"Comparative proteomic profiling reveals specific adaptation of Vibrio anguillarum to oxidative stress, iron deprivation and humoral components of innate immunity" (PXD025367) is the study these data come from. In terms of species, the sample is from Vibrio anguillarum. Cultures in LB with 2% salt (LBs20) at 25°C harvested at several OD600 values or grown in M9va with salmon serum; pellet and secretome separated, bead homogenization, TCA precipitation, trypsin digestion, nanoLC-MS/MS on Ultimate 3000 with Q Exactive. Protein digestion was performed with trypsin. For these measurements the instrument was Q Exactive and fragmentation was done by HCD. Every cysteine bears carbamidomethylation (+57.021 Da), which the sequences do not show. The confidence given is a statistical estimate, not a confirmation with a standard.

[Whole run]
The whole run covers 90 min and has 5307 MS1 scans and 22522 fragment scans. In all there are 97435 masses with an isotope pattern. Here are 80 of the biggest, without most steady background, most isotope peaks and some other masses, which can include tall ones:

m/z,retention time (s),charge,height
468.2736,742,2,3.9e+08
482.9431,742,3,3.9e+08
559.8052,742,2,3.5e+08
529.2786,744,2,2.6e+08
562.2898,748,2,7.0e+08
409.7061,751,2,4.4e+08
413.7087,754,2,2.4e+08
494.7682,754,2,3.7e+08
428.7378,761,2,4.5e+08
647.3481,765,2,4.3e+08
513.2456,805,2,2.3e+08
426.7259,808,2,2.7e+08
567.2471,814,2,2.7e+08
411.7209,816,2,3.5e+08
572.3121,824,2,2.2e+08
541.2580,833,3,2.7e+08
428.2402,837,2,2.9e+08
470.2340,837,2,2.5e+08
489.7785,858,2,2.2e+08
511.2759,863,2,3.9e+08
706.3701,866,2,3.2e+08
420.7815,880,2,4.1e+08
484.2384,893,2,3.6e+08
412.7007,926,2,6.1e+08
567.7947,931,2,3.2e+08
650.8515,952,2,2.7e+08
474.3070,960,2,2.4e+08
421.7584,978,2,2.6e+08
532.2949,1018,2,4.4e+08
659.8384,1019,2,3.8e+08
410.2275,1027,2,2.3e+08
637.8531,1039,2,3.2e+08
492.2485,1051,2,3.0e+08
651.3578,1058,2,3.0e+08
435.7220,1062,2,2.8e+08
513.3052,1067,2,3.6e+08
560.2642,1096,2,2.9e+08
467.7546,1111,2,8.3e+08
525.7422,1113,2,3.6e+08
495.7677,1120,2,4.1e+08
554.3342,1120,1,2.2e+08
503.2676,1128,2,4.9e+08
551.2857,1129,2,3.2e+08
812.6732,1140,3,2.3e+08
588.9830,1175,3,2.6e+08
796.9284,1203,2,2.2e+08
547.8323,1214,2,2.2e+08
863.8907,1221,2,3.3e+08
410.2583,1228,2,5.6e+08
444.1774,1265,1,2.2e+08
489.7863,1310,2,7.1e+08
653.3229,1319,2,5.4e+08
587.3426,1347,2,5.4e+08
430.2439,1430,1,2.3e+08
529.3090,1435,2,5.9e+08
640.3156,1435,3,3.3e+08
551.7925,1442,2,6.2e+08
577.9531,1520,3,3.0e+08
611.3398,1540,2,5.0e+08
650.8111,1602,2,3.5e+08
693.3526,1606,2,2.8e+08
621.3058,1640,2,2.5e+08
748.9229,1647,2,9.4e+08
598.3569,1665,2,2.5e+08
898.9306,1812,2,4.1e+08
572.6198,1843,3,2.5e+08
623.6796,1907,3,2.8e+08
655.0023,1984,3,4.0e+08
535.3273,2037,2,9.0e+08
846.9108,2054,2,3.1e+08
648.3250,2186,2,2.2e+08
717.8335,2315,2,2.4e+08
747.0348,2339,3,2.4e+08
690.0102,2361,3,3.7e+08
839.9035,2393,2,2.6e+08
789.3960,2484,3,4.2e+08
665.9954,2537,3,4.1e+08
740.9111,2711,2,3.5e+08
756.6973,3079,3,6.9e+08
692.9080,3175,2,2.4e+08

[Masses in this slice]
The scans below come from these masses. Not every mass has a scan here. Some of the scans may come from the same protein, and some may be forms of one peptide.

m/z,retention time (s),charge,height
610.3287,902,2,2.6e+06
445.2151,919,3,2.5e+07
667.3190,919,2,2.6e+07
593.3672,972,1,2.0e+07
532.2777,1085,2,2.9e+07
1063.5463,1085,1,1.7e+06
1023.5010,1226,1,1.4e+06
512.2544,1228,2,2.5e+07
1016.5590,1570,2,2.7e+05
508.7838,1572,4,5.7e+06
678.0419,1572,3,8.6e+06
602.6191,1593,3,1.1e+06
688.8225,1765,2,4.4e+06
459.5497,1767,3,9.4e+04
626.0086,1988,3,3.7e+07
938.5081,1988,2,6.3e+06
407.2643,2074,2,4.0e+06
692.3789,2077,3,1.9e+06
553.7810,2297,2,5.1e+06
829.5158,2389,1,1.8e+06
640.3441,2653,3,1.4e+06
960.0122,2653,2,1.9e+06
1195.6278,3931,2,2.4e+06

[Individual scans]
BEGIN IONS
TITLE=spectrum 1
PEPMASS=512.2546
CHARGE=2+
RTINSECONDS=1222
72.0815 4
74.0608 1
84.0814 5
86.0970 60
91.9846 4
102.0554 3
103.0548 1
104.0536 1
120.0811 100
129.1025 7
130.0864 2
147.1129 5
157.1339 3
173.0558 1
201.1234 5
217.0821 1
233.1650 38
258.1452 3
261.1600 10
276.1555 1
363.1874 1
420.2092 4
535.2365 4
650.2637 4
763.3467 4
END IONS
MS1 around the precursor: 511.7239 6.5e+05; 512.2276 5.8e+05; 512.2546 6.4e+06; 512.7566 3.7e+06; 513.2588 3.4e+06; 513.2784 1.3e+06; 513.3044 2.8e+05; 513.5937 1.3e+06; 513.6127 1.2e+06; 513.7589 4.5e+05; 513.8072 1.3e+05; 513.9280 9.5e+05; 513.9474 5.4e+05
Assignments:
y1+ +K 147.1129
y2+ +E 276.1555
y3+ +S 363.1874
y4+ +G 420.2092
y5+ +D 535.2365
y6+ +D 650.2637
y7+ +L 763.3467
b2+ +FL 261.1600
y1-H2O+ 129.1025
y1-NH3+ 130.0864
y2-H2O+ 258.1452
a2+ 233.1650
int DG 173.0558
int SE 217.0821
imm K-NH3 84.0814
imm L/I 86.0970
imm E 102.0554
imm F 120.0811
Plausible peptides:
  FLLDDGSEK, 0.99
From: FdtA/QdtA family cupin domain-containing protein (orf15x4, O31013)

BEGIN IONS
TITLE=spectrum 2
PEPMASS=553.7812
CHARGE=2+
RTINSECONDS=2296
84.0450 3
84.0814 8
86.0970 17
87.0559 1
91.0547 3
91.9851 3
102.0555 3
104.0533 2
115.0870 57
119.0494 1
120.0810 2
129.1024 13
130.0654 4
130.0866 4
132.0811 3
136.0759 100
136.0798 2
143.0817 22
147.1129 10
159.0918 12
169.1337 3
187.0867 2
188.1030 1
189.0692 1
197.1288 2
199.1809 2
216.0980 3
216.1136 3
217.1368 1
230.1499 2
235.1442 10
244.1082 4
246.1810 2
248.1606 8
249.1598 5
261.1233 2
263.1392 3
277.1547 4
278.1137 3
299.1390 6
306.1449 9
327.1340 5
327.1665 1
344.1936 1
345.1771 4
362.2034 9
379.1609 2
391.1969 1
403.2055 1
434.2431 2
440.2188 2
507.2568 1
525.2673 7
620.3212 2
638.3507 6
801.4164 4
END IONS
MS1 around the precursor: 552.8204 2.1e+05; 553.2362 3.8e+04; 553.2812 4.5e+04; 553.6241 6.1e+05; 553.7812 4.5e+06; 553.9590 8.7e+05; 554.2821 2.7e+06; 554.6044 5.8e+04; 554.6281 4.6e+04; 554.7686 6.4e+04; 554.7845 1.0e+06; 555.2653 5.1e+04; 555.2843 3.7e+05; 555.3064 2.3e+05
Assignments:
y1+ +K 147.1129
y2+ +T 248.1606
y3+ +N 362.2034
y4+ +Y 525.2673
y4++ 263.1392
y5+ +L 638.3507
y6+ +Y 801.4164
b1+ +[Carbamyl]-V 143.0817
b2+ +Y 306.1449
y1-H2O+ 129.1024
y1-NH3+ 130.0866
y2-H2O+ 230.1499
y3-H2O+ 344.1936
y3-NH3+ 345.1771
y4-H2O+ 507.2568
a1+ 115.0870
int NT-CO 188.1030
int NT 216.0980
int YL-CO 249.1598
int YL 277.1547
int YN 278.1137
int YY-CO 299.1390
int YY 327.1340
int YNT 379.1609
int LYN 391.1969
int YYL 440.2188
imm K-NH3 84.0814
imm L/I 86.0970
imm N 87.0559
imm Y 136.0759
Plausible peptides:
  [Carbamyl]-VYYLYNTK, 0.90
From: FdtA/QdtA family cupin domain-containing protein (orf15x4, O31013)

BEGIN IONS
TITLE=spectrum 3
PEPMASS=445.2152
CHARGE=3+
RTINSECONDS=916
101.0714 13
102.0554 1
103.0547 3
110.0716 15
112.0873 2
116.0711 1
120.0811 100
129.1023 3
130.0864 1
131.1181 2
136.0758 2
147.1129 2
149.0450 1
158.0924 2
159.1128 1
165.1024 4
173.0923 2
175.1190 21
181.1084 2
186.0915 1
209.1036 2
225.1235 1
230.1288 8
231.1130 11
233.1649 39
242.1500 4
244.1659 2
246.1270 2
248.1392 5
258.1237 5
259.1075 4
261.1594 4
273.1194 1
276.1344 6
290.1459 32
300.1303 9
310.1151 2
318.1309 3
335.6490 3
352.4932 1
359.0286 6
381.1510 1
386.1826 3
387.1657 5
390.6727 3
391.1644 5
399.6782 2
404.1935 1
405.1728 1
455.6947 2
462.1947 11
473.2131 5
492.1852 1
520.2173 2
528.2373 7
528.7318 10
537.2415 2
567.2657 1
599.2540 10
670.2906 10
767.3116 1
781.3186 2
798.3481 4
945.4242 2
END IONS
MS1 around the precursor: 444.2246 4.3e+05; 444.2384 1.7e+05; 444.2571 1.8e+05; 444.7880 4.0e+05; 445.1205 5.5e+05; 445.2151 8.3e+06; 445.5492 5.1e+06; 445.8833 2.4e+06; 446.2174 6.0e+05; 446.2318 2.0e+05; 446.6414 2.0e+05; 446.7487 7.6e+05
Assignments:
y1+ +R 175.1190
y2+ +D 290.1459
y3+ +D 405.1728
y4+ +G 462.1947
y5+ +H 599.2540
y5++ 300.1303
y6+ +A 670.2906
y6++ 335.6490
y7+ +Q 798.3481
y7++ 399.6782
y8+ +F 945.4242
y8++ 473.2131
y9++ +Q 537.2415
b2+ +FI 261.1594
y1-NH3+ 158.0924
y2-NH3+ 273.1194
y3-H2O+ 387.1657
y7-NH3+ 781.3186
y7-H2O++ 390.6727
y7-NH3++ 391.1644
y9-H2O++ 528.2373
y9-NH3++ 528.7318
a2+ 233.1649
int AH-CO 181.1084
int AH 209.1036
int IQ 242.1500
int QF-CO 248.1392
int QF 276.1344
int HGD 310.1151
int AHGD 381.1510
int QFQ 404.1935
imm Q 101.0714
imm H 110.0716
imm R-NH3 112.0873
imm F 120.0811
Plausible peptides:
  FIQFQAHGDDR, 0.99
From: FdtA/QdtA family cupin domain-containing protein (orf15x4, O31013)

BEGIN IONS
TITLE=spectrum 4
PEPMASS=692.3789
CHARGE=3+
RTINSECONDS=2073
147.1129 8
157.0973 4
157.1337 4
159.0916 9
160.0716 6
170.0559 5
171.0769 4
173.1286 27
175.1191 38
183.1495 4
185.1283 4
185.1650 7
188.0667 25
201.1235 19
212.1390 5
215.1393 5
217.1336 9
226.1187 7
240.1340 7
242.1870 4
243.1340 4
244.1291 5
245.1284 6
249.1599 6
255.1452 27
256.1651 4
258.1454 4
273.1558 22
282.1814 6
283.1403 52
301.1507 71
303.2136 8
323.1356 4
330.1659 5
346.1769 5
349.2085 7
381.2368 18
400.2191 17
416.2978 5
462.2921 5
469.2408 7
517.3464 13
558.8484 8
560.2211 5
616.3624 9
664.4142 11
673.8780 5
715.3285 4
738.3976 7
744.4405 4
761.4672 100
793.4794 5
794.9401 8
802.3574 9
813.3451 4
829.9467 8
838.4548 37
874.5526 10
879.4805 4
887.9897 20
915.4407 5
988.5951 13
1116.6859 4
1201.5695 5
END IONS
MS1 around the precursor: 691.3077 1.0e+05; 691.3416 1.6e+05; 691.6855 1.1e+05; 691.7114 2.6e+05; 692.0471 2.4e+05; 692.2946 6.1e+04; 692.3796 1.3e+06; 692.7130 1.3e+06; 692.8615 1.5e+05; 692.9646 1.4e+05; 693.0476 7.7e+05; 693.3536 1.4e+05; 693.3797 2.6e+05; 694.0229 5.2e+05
Assignments:
y1+ +R 175.1191
y2+ +K 303.2136
y3+ +I 416.2978
y4+ +T 517.3464
y5+ +F 664.4142
y6+ +P 761.4672
y6++ 381.2368
y7+ +I 874.5526
y8+ +N 988.5951
y9+ +K 1116.6859
y9++ 558.8484
y10++ +D 616.3624
y11++ +D 673.8780
y12++ +E 738.3976
y13++ +L 794.9401
y14++ +S 838.4548
y15++ +V 887.9897
b2+ +[Carbamyl]-GS 188.0667
b3+ +L 301.1507
b4+ +V 400.2191
b11+ 1201.5695
y6-NH3+ 744.4405
y14-NH3++ 829.9467
y15-NH3++ 879.4805
b2-H2O+ 170.0559
b3-H2O+ 283.1403
b5-H2O+ 469.2408
a2+ 160.0716
a3+ 273.1558
int SL-CO 173.1286
int SL 201.1235
int TI 215.1393
int PF-CO 217.1336
int IK 242.1870
int LE 243.1340
int DK 244.1291
int PF 245.1284
int SLE 330.1659
int PFT 346.1769
Plausible peptides:
  [Carbamyl]-GSLVSLEDDKNIPFTIKR, 0.85
  something unlisted, 0.15
From: FdtA/QdtA family cupin domain-containing protein (orf15x4, O31013)

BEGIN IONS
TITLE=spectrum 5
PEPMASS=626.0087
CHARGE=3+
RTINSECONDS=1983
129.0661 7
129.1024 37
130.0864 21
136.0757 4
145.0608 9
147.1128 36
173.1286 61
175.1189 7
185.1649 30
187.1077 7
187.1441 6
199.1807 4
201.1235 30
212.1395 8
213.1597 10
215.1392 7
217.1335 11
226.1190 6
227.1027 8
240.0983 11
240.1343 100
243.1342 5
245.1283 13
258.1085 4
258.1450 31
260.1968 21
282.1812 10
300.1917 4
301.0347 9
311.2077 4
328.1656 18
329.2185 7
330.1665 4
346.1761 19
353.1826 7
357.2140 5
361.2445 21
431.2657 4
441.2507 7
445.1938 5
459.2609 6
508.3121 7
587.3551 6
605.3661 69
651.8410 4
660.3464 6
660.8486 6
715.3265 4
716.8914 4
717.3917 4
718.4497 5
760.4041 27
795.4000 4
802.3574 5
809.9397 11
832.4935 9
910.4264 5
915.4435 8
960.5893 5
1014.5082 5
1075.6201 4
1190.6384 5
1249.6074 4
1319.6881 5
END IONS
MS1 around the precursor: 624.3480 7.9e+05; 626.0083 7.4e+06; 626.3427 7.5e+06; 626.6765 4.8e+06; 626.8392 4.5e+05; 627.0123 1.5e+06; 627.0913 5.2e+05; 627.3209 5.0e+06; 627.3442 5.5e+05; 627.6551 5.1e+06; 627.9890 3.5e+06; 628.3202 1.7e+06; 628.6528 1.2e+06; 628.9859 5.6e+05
Assignments:
y1+ +K 147.1128
y2+ +I 260.1968
y3+ +T 361.2445
y4+ +F 508.3121
y5+ +P 605.3661
y6+ +I 718.4497
y7+ +N 832.4935
y8+ +K 960.5893
y9+ +D 1075.6201
y10+ +D 1190.6384
y11+ +E 1319.6881
y11++ 660.3464
y12++ +L 716.8914
y13++ +S 760.4041
y14++ +V 809.9397
b2+ +GS 145.0608
b3+ +L 258.1450
b4+ +V 357.2140
y1-H2O+ 129.1024
y1-NH3+ 130.0864
y5-H2O+ 587.3551
b3-H2O+ 240.1343
a4+ 329.2185
int SL-CO 173.1286
int LV-CO 185.1649
int VS 187.1077
int TI-CO 187.1441
int SL 201.1235
int LV 213.1597
int TI 215.1392
int PF-CO 217.1335
int LE 243.1342
int PF 245.1283
int SLV-H2O 282.1812
int SLV 300.1917
int PFT-H2O 328.1656
int SLE 330.1665
int PFT 346.1761
int SLED 445.1938
int IPFT 459.2609
y11++ 13C 660.8486
y12++ 13C 717.3917
Plausible peptides:
  GSLVSLEDDKNIPFTIK, 0.99
From: FdtA/QdtA family cupin domain-containing protein (orf15x4, O31013)

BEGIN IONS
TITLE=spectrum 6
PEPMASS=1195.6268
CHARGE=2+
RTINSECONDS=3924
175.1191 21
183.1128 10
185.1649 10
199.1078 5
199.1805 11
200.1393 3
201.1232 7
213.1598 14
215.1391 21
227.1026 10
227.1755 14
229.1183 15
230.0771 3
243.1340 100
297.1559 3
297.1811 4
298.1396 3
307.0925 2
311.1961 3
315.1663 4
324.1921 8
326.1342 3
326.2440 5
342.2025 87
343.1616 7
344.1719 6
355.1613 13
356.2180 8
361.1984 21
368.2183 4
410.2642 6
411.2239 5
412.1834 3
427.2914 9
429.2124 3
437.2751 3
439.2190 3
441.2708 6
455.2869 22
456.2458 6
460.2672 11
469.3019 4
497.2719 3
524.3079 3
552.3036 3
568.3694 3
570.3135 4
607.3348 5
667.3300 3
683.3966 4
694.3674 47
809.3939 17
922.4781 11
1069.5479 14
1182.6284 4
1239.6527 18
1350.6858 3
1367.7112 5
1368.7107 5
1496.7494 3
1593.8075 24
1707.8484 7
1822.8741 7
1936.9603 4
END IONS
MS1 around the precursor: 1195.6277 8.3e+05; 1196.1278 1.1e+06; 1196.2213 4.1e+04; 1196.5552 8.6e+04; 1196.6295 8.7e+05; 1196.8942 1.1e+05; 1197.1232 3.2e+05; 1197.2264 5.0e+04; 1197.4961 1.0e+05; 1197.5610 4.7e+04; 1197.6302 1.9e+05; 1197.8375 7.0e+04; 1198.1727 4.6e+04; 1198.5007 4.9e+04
Assignments:
y1+ +R 175.1191
y2+ +W 361.1984
y3+ +V 460.2672
y4+ +F 607.3348
y5+ +S 694.3674
y6+ +D 809.3939
y7+ +I 922.4781
y8+ +F 1069.5479
y9+ +L 1182.6284
y10+ +G 1239.6527
y11+ +Q 1367.7112
y12+ +E 1496.7494
y13+ +P 1593.8075
y14+ +N 1707.8484
y15+ +D 1822.8741
b2+ +IE 243.1340
b3+ +V 342.2025
b4+ +L 455.2869
b5+ +L 568.3694
b6+ +D 683.3966
y2-NH3+ 344.1719
y11-NH3+ 1350.6858
b3-H2O+ 324.1921
b4-H2O+ 437.2751
a2+ 215.1391
a4+ 427.2914
int VL-CO 185.1649
int PE-CO 199.1078
int LL-CO 199.1805
int EV-CO 201.1232
int VL 213.1598
int PE 227.1026
int LL 227.1755
int EV 229.1183
int DN 230.0771
int VLL 326.2440
int LDN 343.1616
int PEQ 355.1613
int PEQG 412.1834
int VLLD 441.2708
int LLDN 456.2458
y11+ 13C 1368.7107
Plausible peptides:
  IEVLLDNPEQGLFIDSFVWR, 0.99
From: FdtA/QdtA family cupin domain-containing protein (orf15x4, O31013)

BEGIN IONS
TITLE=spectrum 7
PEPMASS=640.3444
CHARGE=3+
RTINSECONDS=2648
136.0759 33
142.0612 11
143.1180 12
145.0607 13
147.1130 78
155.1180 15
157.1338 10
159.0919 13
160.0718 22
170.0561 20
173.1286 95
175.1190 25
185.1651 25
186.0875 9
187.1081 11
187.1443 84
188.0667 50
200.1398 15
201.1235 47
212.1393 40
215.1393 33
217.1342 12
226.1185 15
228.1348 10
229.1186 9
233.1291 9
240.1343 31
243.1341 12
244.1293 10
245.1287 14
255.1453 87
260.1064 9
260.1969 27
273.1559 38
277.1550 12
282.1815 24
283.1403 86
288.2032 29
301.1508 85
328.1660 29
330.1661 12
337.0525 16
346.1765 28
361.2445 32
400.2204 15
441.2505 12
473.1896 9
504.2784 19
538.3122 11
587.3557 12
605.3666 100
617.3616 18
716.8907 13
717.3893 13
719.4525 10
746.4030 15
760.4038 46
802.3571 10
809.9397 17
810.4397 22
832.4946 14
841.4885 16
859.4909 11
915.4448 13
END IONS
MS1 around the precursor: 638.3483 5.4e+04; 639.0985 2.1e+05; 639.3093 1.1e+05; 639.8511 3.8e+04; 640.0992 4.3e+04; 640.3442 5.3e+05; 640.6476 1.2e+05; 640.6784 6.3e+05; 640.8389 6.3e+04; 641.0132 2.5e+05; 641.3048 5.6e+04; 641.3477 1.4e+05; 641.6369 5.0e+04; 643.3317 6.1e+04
Relative to scan 5, the neutral mass is about 43.01 Da heavier. Recurring here: scan 5's y1+, y2+, y3+, y5+, y7+, y12++, y13++ and y14++. Moved by the same mass: scan 5's b2+ to 188.0667, b3+ to 301.1508, b4+ to 400.2204.
Assignments:
y1+ +K 147.1130
y2+ +I 260.1969
y3+ +T 361.2445
y5+ +PF 605.3666
y7+ +NI 832.4946
y9++ +DK 538.3122
y12++ +LED 716.8907
y13++ +S 760.4038
y14++ +V 809.9397
b2+ +[Carbamyl]-GS 188.0667
b3+ +L 301.1508
b4+ +V 400.2204
y5-H2O+ 587.3557
b2-H2O+ 170.0561
b3-H2O+ 283.1403
a2+ 160.0718
a3+ 273.1559
int PFT-H2O 328.1660
int SLE 330.1661
int PFT 346.1765
int LEDD 473.1896
y12++ 13C 717.3893
y14++ 13C 810.4397
Plausible peptides:
  [Carbamyl]-GSLVSLEDDKNIPFTIK, 0.90
From: FdtA/QdtA family cupin domain-containing protein (orf15x4, O31013)

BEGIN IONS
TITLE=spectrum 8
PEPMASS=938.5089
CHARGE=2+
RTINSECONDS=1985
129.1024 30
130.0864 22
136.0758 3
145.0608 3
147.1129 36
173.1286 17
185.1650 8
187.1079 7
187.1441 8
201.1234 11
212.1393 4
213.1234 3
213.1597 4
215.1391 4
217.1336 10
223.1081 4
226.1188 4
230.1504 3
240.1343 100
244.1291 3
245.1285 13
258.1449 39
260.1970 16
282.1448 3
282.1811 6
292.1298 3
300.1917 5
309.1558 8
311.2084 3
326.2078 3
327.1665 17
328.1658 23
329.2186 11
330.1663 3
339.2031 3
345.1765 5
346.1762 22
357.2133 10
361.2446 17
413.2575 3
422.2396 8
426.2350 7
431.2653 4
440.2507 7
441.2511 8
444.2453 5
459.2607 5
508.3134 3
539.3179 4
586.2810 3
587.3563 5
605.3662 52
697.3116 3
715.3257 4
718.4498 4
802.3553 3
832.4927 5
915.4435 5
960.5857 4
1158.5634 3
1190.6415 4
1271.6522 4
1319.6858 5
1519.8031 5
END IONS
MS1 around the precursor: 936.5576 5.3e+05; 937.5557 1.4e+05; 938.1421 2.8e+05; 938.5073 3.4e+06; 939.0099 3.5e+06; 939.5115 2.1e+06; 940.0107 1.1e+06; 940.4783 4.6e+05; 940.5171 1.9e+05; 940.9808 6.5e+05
The same neutral mass as scan 5, at another charge and at about the same time. The peaks in common include that scan's y3+, y4+, y5+, y6+, y7+, y8+, y10+ and y11+.
Assignments:
y1+ +K 147.1129
y2+ +I 260.1970
y3+ +T 361.2446
y4+ +F 508.3134
y5+ +P 605.3662
y6+ +I 718.4498
y7+ +N 832.4927
y8+ +K 960.5857
y10+ +DD 1190.6415
y11+ +E 1319.6858
y13+ +SL 1519.8031
b2+ +GS 145.0608
b3+ +L 258.1449
b4+ +V 357.2133
b5+ +S 444.2453
b11+ 1158.5634
b12+ +I 1271.6522
y1-H2O+ 129.1024
y1-NH3+ 130.0864
y5-H2O+ 587.3563
b3-H2O+ 240.1343
b4-H2O+ 339.2031
b5-H2O+ 426.2350
b6-H2O+ 539.3179
a3+ 230.1504
a4+ 329.2186
int SL-CO 173.1286
int LV-CO 185.1650
int VS 187.1079
int TI-CO 187.1441
int SL 201.1234
int LV 213.1597
int TI 215.1391
int PF-CO 217.1336
int DK 244.1291
int PF 245.1285
int SLV-H2O 282.1811
int SLV 300.1917
int PFT-H2O 328.1658
int SLE 330.1663
int PFT 346.1762
int IPFT 459.2607
Plausible peptides:
  GSLVSLEDDKNIPFTIK, 0.99
From: FdtA/QdtA family cupin domain-containing protein (orf15x4, O31013)

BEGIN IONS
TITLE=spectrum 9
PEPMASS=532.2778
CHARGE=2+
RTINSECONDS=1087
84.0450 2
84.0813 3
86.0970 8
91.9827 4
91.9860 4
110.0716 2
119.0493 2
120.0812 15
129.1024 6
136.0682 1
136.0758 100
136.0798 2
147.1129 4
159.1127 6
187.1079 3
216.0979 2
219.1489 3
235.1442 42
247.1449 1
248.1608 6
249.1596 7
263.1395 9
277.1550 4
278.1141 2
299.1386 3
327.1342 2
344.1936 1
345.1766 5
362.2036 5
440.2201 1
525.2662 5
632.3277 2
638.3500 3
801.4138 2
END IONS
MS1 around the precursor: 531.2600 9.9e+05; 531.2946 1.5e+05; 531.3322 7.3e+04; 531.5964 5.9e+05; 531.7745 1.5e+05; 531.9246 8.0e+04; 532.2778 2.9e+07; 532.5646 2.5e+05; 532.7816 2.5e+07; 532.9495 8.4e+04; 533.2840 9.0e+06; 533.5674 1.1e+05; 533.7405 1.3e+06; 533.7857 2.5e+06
Compared with scan 2, this peptide measures about 43.01 Da lighter. Shared peaks include that scan's y1+, y2+, y3+, y4+, y5+ and y6+. Shifted by that mass: that scan's b2+ to 263.1395.
Assignments:
y1+ +K 147.1129
y2+ +T 248.1608
y3+ +N 362.2036
y4+ +Y 525.2662
y5+ +L 638.3500
y6+ +Y 801.4138
b2+ +VY 263.1395
y1-H2O+ 129.1024
y3-H2O+ 344.1936
y3-NH3+ 345.1766
a2+ 235.1442
int NT 216.0979
int YL-CO 249.1596
int YL 277.1550
int YN 278.1141
int YY-CO 299.1386
int YY 327.1342
int YYL 440.2201
imm K-NH3 84.0813
imm L/I 86.0970
imm Y 136.0758
Plausible peptides:
  VYYLYNTK, 0.99
From: FdtA/QdtA family cupin domain-containing protein (orf15x4, O31013)

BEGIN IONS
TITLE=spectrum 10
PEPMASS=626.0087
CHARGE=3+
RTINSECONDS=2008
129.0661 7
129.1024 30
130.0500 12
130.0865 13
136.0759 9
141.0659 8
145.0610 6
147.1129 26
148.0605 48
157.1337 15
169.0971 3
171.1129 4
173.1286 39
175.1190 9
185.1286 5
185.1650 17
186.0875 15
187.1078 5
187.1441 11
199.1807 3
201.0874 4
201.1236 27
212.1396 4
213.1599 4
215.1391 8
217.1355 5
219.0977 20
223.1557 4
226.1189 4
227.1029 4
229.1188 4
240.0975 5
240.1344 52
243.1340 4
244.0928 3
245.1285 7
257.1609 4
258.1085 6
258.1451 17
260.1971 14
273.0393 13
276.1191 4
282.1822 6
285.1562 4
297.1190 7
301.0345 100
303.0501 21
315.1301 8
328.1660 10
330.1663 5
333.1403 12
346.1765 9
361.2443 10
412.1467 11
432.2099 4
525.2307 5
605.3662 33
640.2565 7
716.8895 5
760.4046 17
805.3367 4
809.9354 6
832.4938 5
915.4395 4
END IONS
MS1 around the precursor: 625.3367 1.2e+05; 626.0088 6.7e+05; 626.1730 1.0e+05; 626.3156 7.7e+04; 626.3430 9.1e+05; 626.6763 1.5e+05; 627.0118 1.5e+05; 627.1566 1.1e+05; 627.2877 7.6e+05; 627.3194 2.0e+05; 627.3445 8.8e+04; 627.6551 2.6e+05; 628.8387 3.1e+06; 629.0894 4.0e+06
Same precursor as scan 5 and at about the same time. The peaks in common include scan 5's y1+, y2+, y3+, y5+, y7+, y12++, y13++ and y14++.
Assignments:
y1+ +K 147.1129
y2+ +I 260.1971
y3+ +T 361.2443
y5+ +PF 605.3662
y7+ +NI 832.4938
y12++ 716.8895
y13++ +S 760.4046
y14++ +V 809.9354
b2+ +GS 145.0610
b3+ +L 258.1451
y1-H2O+ 129.1024
y1-NH3+ 130.0865
b3-H2O+ 240.1344
int PFT-H2O 328.1660
int SLE 330.1663
int PFT 346.1765
Plausible peptides:
  GSLVSLEDDKNIPFTIK, 0.99
From: FdtA/QdtA family cupin domain-containing protein (orf15x4, O31013)

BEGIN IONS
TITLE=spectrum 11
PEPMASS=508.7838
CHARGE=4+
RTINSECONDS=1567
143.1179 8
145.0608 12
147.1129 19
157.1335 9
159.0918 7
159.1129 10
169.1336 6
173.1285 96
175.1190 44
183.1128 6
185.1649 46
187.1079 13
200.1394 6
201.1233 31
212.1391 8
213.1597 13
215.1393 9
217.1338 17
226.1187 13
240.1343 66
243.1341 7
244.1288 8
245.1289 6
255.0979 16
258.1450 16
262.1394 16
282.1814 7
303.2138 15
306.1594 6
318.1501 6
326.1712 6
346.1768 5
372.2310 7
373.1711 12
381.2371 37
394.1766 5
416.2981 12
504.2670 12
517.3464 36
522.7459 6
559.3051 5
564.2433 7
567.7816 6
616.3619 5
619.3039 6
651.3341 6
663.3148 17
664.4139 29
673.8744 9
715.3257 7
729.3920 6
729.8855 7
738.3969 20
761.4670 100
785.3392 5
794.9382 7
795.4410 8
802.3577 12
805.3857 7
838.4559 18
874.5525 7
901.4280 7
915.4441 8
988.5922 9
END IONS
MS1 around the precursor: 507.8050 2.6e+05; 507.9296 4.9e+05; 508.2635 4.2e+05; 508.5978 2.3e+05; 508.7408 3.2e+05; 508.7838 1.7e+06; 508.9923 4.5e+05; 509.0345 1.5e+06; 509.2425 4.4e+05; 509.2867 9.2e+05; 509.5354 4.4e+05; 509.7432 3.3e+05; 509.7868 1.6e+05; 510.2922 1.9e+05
Relative to scan 4, the neutral mass is about 43.01 Da lighter. Shared peaks include that scan's y6++, y7+, y8+, y10++, y11++, y12++, y13++ and y14++. Moved by the same mass: that scan's b2+ to 145.0608, b3+ to 258.1450.
Assignments:
y1+ +R 175.1190
y2+ +K 303.2138
y3+ +I 416.2981
y4+ +T 517.3464
y5+ +F 664.4139
y6+ +P 761.4670
y6++ 381.2371
y7+ +I 874.5525
y8+ +N 988.5922
y10++ +DK 616.3619
y11++ +D 673.8744
y12++ +E 738.3969
y13++ +L 794.9382
y14++ +S 838.4559
y14+++ 559.3051
b2+ +GS 145.0608
b3+ +L 258.1450
y3-NH3++ 200.1394
y6-H2O++ 372.2310
y12-H2O++ 729.3920
y12-NH3++ 729.8855
b3-H2O+ 240.1343
int VS-CO 159.1129
int SL-CO 173.1285
int SL-H2O 183.1128
int LV-CO 185.1649
int VS 187.1079
int SL 201.1233
int LV 213.1597
int TI 215.1393
int PF-CO 217.1338
int LE 243.1341
int DK 244.1288
int PF 245.1289
int PFT 346.1768
y13++ 13C 795.4410
Plausible peptides:
  GSLVSLEDDKNIPFTIKR, 0.99
From: FdtA/QdtA family cupin domain-containing protein (orf15x4, O31013)

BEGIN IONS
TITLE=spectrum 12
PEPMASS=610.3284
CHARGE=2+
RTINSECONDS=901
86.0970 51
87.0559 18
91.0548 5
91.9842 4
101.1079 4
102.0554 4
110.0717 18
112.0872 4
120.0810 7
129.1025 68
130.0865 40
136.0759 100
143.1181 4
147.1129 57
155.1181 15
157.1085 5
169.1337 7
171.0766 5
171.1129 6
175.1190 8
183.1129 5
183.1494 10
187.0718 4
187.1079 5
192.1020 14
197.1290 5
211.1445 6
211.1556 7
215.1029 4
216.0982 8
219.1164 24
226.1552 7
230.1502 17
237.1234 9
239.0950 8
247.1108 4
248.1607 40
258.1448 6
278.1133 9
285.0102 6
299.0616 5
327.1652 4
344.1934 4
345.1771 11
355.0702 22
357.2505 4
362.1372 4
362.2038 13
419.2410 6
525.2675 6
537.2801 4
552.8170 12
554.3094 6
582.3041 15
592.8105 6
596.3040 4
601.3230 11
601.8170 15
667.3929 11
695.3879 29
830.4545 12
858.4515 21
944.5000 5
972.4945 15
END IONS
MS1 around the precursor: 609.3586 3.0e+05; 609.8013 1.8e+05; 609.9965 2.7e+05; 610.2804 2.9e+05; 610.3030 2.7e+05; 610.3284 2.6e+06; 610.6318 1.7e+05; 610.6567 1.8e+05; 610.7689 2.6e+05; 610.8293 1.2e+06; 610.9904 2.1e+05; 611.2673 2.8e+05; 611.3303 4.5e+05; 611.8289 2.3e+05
Relative to scan 9, the neutral mass is about 156.10 Da heavier. Recurring here: scan 9's y1+, y2+, y3+ and y4+. Moved by the same mass: that scan's b2+ to 419.2410 (b3+ here).
Assignments:
y1+ +K 147.1129
y2+ +T 248.1607
y3+ +N 362.2038
y4+ +Y 525.2675
b3+ +RVY 419.2410
b4+ +Y 582.3041
b5+ +L 695.3879
b6+ +Y 858.4515
b7+ +N 972.4945
b8++ +T 537.2801
y1-H2O+ 129.1025
y1-NH3+ 130.0865
y2-H2O+ 230.1502
y3-H2O+ 344.1934
y3-NH3+ 345.1771
a4+ 554.3094
a5+ 667.3929
a6+ 830.4545
a7+ 944.5000
precursor-H2O++ 601.3230
precursor-NH3++ 601.8170
int NT 216.0982
int YN 278.1133
imm L/I 86.0970
imm N 87.0559
imm K 101.1079
imm R-NH3 112.0872
imm Y 136.0759
Plausible peptides:
  RVYYLYNTK, 0.99
From: FdtA/QdtA family cupin domain-containing protein (orf15x4, O31013)

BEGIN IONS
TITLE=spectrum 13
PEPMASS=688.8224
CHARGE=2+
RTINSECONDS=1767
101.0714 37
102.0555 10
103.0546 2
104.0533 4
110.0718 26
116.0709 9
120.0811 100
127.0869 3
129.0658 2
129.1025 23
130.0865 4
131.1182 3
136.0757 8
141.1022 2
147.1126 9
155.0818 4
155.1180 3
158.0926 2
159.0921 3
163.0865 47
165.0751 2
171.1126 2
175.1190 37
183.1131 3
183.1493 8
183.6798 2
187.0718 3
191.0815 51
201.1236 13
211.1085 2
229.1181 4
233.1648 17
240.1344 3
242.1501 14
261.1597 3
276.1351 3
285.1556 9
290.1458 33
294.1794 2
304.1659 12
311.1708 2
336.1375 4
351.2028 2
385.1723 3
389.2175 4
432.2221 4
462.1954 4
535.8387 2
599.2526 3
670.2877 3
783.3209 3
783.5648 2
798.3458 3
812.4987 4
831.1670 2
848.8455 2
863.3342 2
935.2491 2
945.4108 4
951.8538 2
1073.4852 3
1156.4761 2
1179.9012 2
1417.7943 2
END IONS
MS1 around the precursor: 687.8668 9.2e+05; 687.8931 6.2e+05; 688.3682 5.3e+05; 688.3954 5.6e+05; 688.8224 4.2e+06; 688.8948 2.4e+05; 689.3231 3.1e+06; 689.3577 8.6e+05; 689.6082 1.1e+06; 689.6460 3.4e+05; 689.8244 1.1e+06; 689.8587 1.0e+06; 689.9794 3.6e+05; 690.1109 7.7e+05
Relative to scan 3, the neutral mass is about 43.01 Da heavier. Recurring here: that scan's y1+, y2+, y4+, y5+, y6+, y7+ and y8+. Shifted by that mass: scan 3's b2+ to 304.1659.
Assignments:
y1+ +R 175.1190
y2+ +D 290.1458
y4+ +GD 462.1954
y5+ +H 599.2526
y6+ +A 670.2877
y7+ +Q 798.3458
y8+ +F 945.4108
y9+ +Q 1073.4852
b1+ +[Carbamyl]-F 191.0815
b2+ +I 304.1659
b3+ +Q 432.2221
y1-NH3+ 158.0926
a1+ 163.0865
int IQ 242.1501
int QF 276.1351
int IQF 389.2175
imm Q 101.0714
imm H 110.0718
imm F 120.0811
Plausible peptides:
  [Carbamyl]-FIQFQAHGDDR, 0.90
From: FdtA/QdtA family cupin domain-containing protein (orf15x4, O31013)

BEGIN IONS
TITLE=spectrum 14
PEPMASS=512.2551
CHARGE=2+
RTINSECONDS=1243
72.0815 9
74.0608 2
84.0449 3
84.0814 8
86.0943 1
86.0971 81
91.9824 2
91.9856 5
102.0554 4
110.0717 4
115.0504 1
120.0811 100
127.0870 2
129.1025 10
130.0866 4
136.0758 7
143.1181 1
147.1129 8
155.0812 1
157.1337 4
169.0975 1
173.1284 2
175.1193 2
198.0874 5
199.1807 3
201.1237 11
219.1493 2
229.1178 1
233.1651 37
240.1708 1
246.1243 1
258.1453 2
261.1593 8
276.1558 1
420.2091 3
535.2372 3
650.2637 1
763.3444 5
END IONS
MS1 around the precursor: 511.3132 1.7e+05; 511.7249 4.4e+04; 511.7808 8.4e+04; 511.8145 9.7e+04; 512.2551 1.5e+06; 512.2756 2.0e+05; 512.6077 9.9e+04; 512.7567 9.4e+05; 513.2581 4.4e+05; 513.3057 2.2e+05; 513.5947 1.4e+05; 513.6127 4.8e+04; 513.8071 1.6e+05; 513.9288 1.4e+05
The same precursor as scan 1 and at about the same time. The peaks in common include scan 1's b2+, y1+, y2+, y4+, y5+, y6+ and y7+.
Assignments:
y1+ +K 147.1129
y2+ +E 276.1558
y4+ +GS 420.2091
y5+ +D 535.2372
y6+ +D 650.2637
y7+ +L 763.3444
b2+ +FL 261.1593
y1-H2O+ 129.1025
y1-NH3+ 130.0866
y2-H2O+ 258.1453
a2+ 233.1651
int LD-CO 201.1237
int LD 229.1178
imm E-H2O 84.0449
imm K-NH3 84.0814
imm L/I 86.0971
imm E 102.0554
imm F 120.0811
Plausible peptides:
  FLLDDGSEK, 0.99
From: FdtA/QdtA family cupin domain-containing protein (orf15x4, O31013)

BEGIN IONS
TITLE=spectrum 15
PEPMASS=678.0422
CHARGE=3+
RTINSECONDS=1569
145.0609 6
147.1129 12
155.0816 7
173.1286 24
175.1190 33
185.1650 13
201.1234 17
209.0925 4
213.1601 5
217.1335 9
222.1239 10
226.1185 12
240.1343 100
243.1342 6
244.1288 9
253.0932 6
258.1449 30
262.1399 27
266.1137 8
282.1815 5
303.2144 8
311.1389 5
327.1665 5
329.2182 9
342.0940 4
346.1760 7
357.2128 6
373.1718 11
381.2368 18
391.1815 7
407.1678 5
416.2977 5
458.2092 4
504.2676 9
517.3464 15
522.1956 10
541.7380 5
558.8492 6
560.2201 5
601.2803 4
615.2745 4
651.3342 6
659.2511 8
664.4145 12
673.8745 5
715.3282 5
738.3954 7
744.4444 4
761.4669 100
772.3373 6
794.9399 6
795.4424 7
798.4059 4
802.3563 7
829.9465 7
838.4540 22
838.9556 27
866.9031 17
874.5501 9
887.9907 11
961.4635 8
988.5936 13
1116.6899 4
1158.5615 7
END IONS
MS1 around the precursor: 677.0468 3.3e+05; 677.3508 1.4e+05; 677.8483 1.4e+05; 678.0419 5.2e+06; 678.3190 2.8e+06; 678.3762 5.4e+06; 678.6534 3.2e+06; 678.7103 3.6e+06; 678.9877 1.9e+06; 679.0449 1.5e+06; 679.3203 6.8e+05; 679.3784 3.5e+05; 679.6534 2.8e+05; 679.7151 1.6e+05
Same neutral mass as scan 11, in a different charge state and at about the same time. Shared peaks include that scan's y6+, y6++, y7+, y8+, y11++, y12++, y13++ and y14++.
Assignments:
y1+ +R 175.1190
y2+ +K 303.2144
y3+ +I 416.2977
y4+ +T 517.3464
y5+ +F 664.4145
y6+ +P 761.4669
y6++ 381.2368
y7+ +I 874.5501
y8+ +N 988.5936
y9+ +K 1116.6899
y9++ 558.8492
y11++ +DD 673.8745
y12++ +E 738.3954
y13++ +L 794.9399
y14++ +S 838.4540
y15++ +V 887.9907
b2+ +GS 145.0609
b3+ +L 258.1449
b4+ +V 357.2128
b11+ 1158.5615
y6-NH3+ 744.4444
y14-NH3++ 829.9465
b3-H2O+ 240.1343
a4+ 329.2182
int SL-CO 173.1286
int LV-CO 185.1650
int SL 201.1234
int LV 213.1601
int LE 243.1342
int DK 244.1288
int PFT 346.1760
y13++ 13C 795.4424
y14++ 13C 838.9556
Plausible peptides:
  GSLVSLEDDKNIPFTIKR, 0.99
From: FdtA/QdtA family cupin domain-containing protein (orf15x4, O31013)

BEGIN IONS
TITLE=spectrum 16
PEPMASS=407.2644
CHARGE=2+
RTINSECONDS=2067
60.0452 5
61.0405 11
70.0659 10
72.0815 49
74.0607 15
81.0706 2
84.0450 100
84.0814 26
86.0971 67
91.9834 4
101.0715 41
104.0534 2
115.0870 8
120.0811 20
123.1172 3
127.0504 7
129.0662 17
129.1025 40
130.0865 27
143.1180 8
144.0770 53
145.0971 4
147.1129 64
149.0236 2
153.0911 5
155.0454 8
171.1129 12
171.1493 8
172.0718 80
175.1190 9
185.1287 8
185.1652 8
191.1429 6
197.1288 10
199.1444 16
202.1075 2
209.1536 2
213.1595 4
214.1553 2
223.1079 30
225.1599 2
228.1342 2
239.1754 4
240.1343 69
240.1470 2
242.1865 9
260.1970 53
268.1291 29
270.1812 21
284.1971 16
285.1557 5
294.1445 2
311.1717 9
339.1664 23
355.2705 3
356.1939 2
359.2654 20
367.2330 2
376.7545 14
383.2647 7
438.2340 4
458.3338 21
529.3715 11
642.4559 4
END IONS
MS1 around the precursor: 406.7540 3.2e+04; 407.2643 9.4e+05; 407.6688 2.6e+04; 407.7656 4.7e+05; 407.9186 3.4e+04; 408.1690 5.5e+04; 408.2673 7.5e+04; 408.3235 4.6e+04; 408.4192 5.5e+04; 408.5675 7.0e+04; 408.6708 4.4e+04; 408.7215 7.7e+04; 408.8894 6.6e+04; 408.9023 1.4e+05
Assignments:
y1+ +K 147.1129
y2+ +L 260.1970
y3+ +V 359.2654
y4+ +V 458.3338
y5+ +A 529.3715
y6+ +L 642.4559
b1+ +[Carbamyl]-Q 172.0718
b2+ +L 285.1557
b3+ +A 356.1939
y1-H2O+ 129.1025
y1-NH3+ 130.0865
y2-H2O+ 242.1865
b2-NH3+ 268.1291
b3-NH3+ 339.1664
b4-NH3+ 438.2340
a1+ 144.0770
int AV-CO 143.1180
int AV 171.1129
int VV-CO 171.1493
int LA 185.1287
int VL-CO 185.1652
int VV 199.1444
int VL 213.1595
int AVV 270.1812
int LAV 284.1971
int LAVV 383.2647
imm V 72.0815
imm Q-NH3 84.0450
imm K-NH3 84.0814
imm L/I 86.0971
imm Q 101.0715
Plausible peptides:
  [Carbamyl]-QLAVVLK, 0.75
  something unlisted, 0.25
From: FdtA/QdtA family cupin domain-containing protein (orf15x4, O31013), if the peptide is right

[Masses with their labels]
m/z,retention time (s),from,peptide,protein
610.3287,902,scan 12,RVYYLYNTK,orf15x4
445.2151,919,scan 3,FIQFQAHGDDR,orf15x4
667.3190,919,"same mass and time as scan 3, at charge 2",FIQFQAHGDDR,orf15x4
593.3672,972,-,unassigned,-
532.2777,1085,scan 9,VYYLYNTK,orf15x4
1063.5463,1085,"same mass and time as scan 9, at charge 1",VYYLYNTK,orf15x4
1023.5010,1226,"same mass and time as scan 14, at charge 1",FLLDDGSEK,orf15x4
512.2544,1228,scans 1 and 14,FLLDDGSEK,orf15x4
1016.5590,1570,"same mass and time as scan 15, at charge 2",GSLVSLEDDKNIPFTIKR,orf15x4
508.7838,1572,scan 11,GSLVSLEDDKNIPFTIKR,orf15x4
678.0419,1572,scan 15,GSLVSLEDDKNIPFTIKR,orf15x4
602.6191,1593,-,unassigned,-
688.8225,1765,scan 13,[Carbamyl]-FIQFQAHGDDR,orf15x4
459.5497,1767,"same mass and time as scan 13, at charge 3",[Carbamyl]-FIQFQAHGDDR,orf15x4
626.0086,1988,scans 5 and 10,GSLVSLEDDKNIPFTIK,orf15x4
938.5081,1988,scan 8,GSLVSLEDDKNIPFTIK,orf15x4
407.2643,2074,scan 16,[Carbamyl]-QLAVVLK (uncertain),"orf15x4, if the peptide is right"
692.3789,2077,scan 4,[Carbamyl]-GSLVSLEDDKNIPFTIKR,orf15x4
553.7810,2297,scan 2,[Carbamyl]-VYYLYNTK,orf15x4
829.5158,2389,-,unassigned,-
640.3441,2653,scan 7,[Carbamyl]-GSLVSLEDDKNIPFTIK,orf15x4
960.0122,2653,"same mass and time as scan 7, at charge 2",[Carbamyl]-GSLVSLEDDKNIPFTIK,orf15x4
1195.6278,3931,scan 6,IEVLLDNPEQGLFIDSFVWR,orf15x4

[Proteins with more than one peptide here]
- Scans 1, 2, 3, 4, 5, 6, 7, 8, 9, 10, 11, 12, 13, 14 and 15: 7 peptides of FdtA/QdtA family cupin domain-containing protein (orf15x4, O31013). These scans cover residues 5-41 and 67-95 of its 132 residues. Scan 16 may belong here too.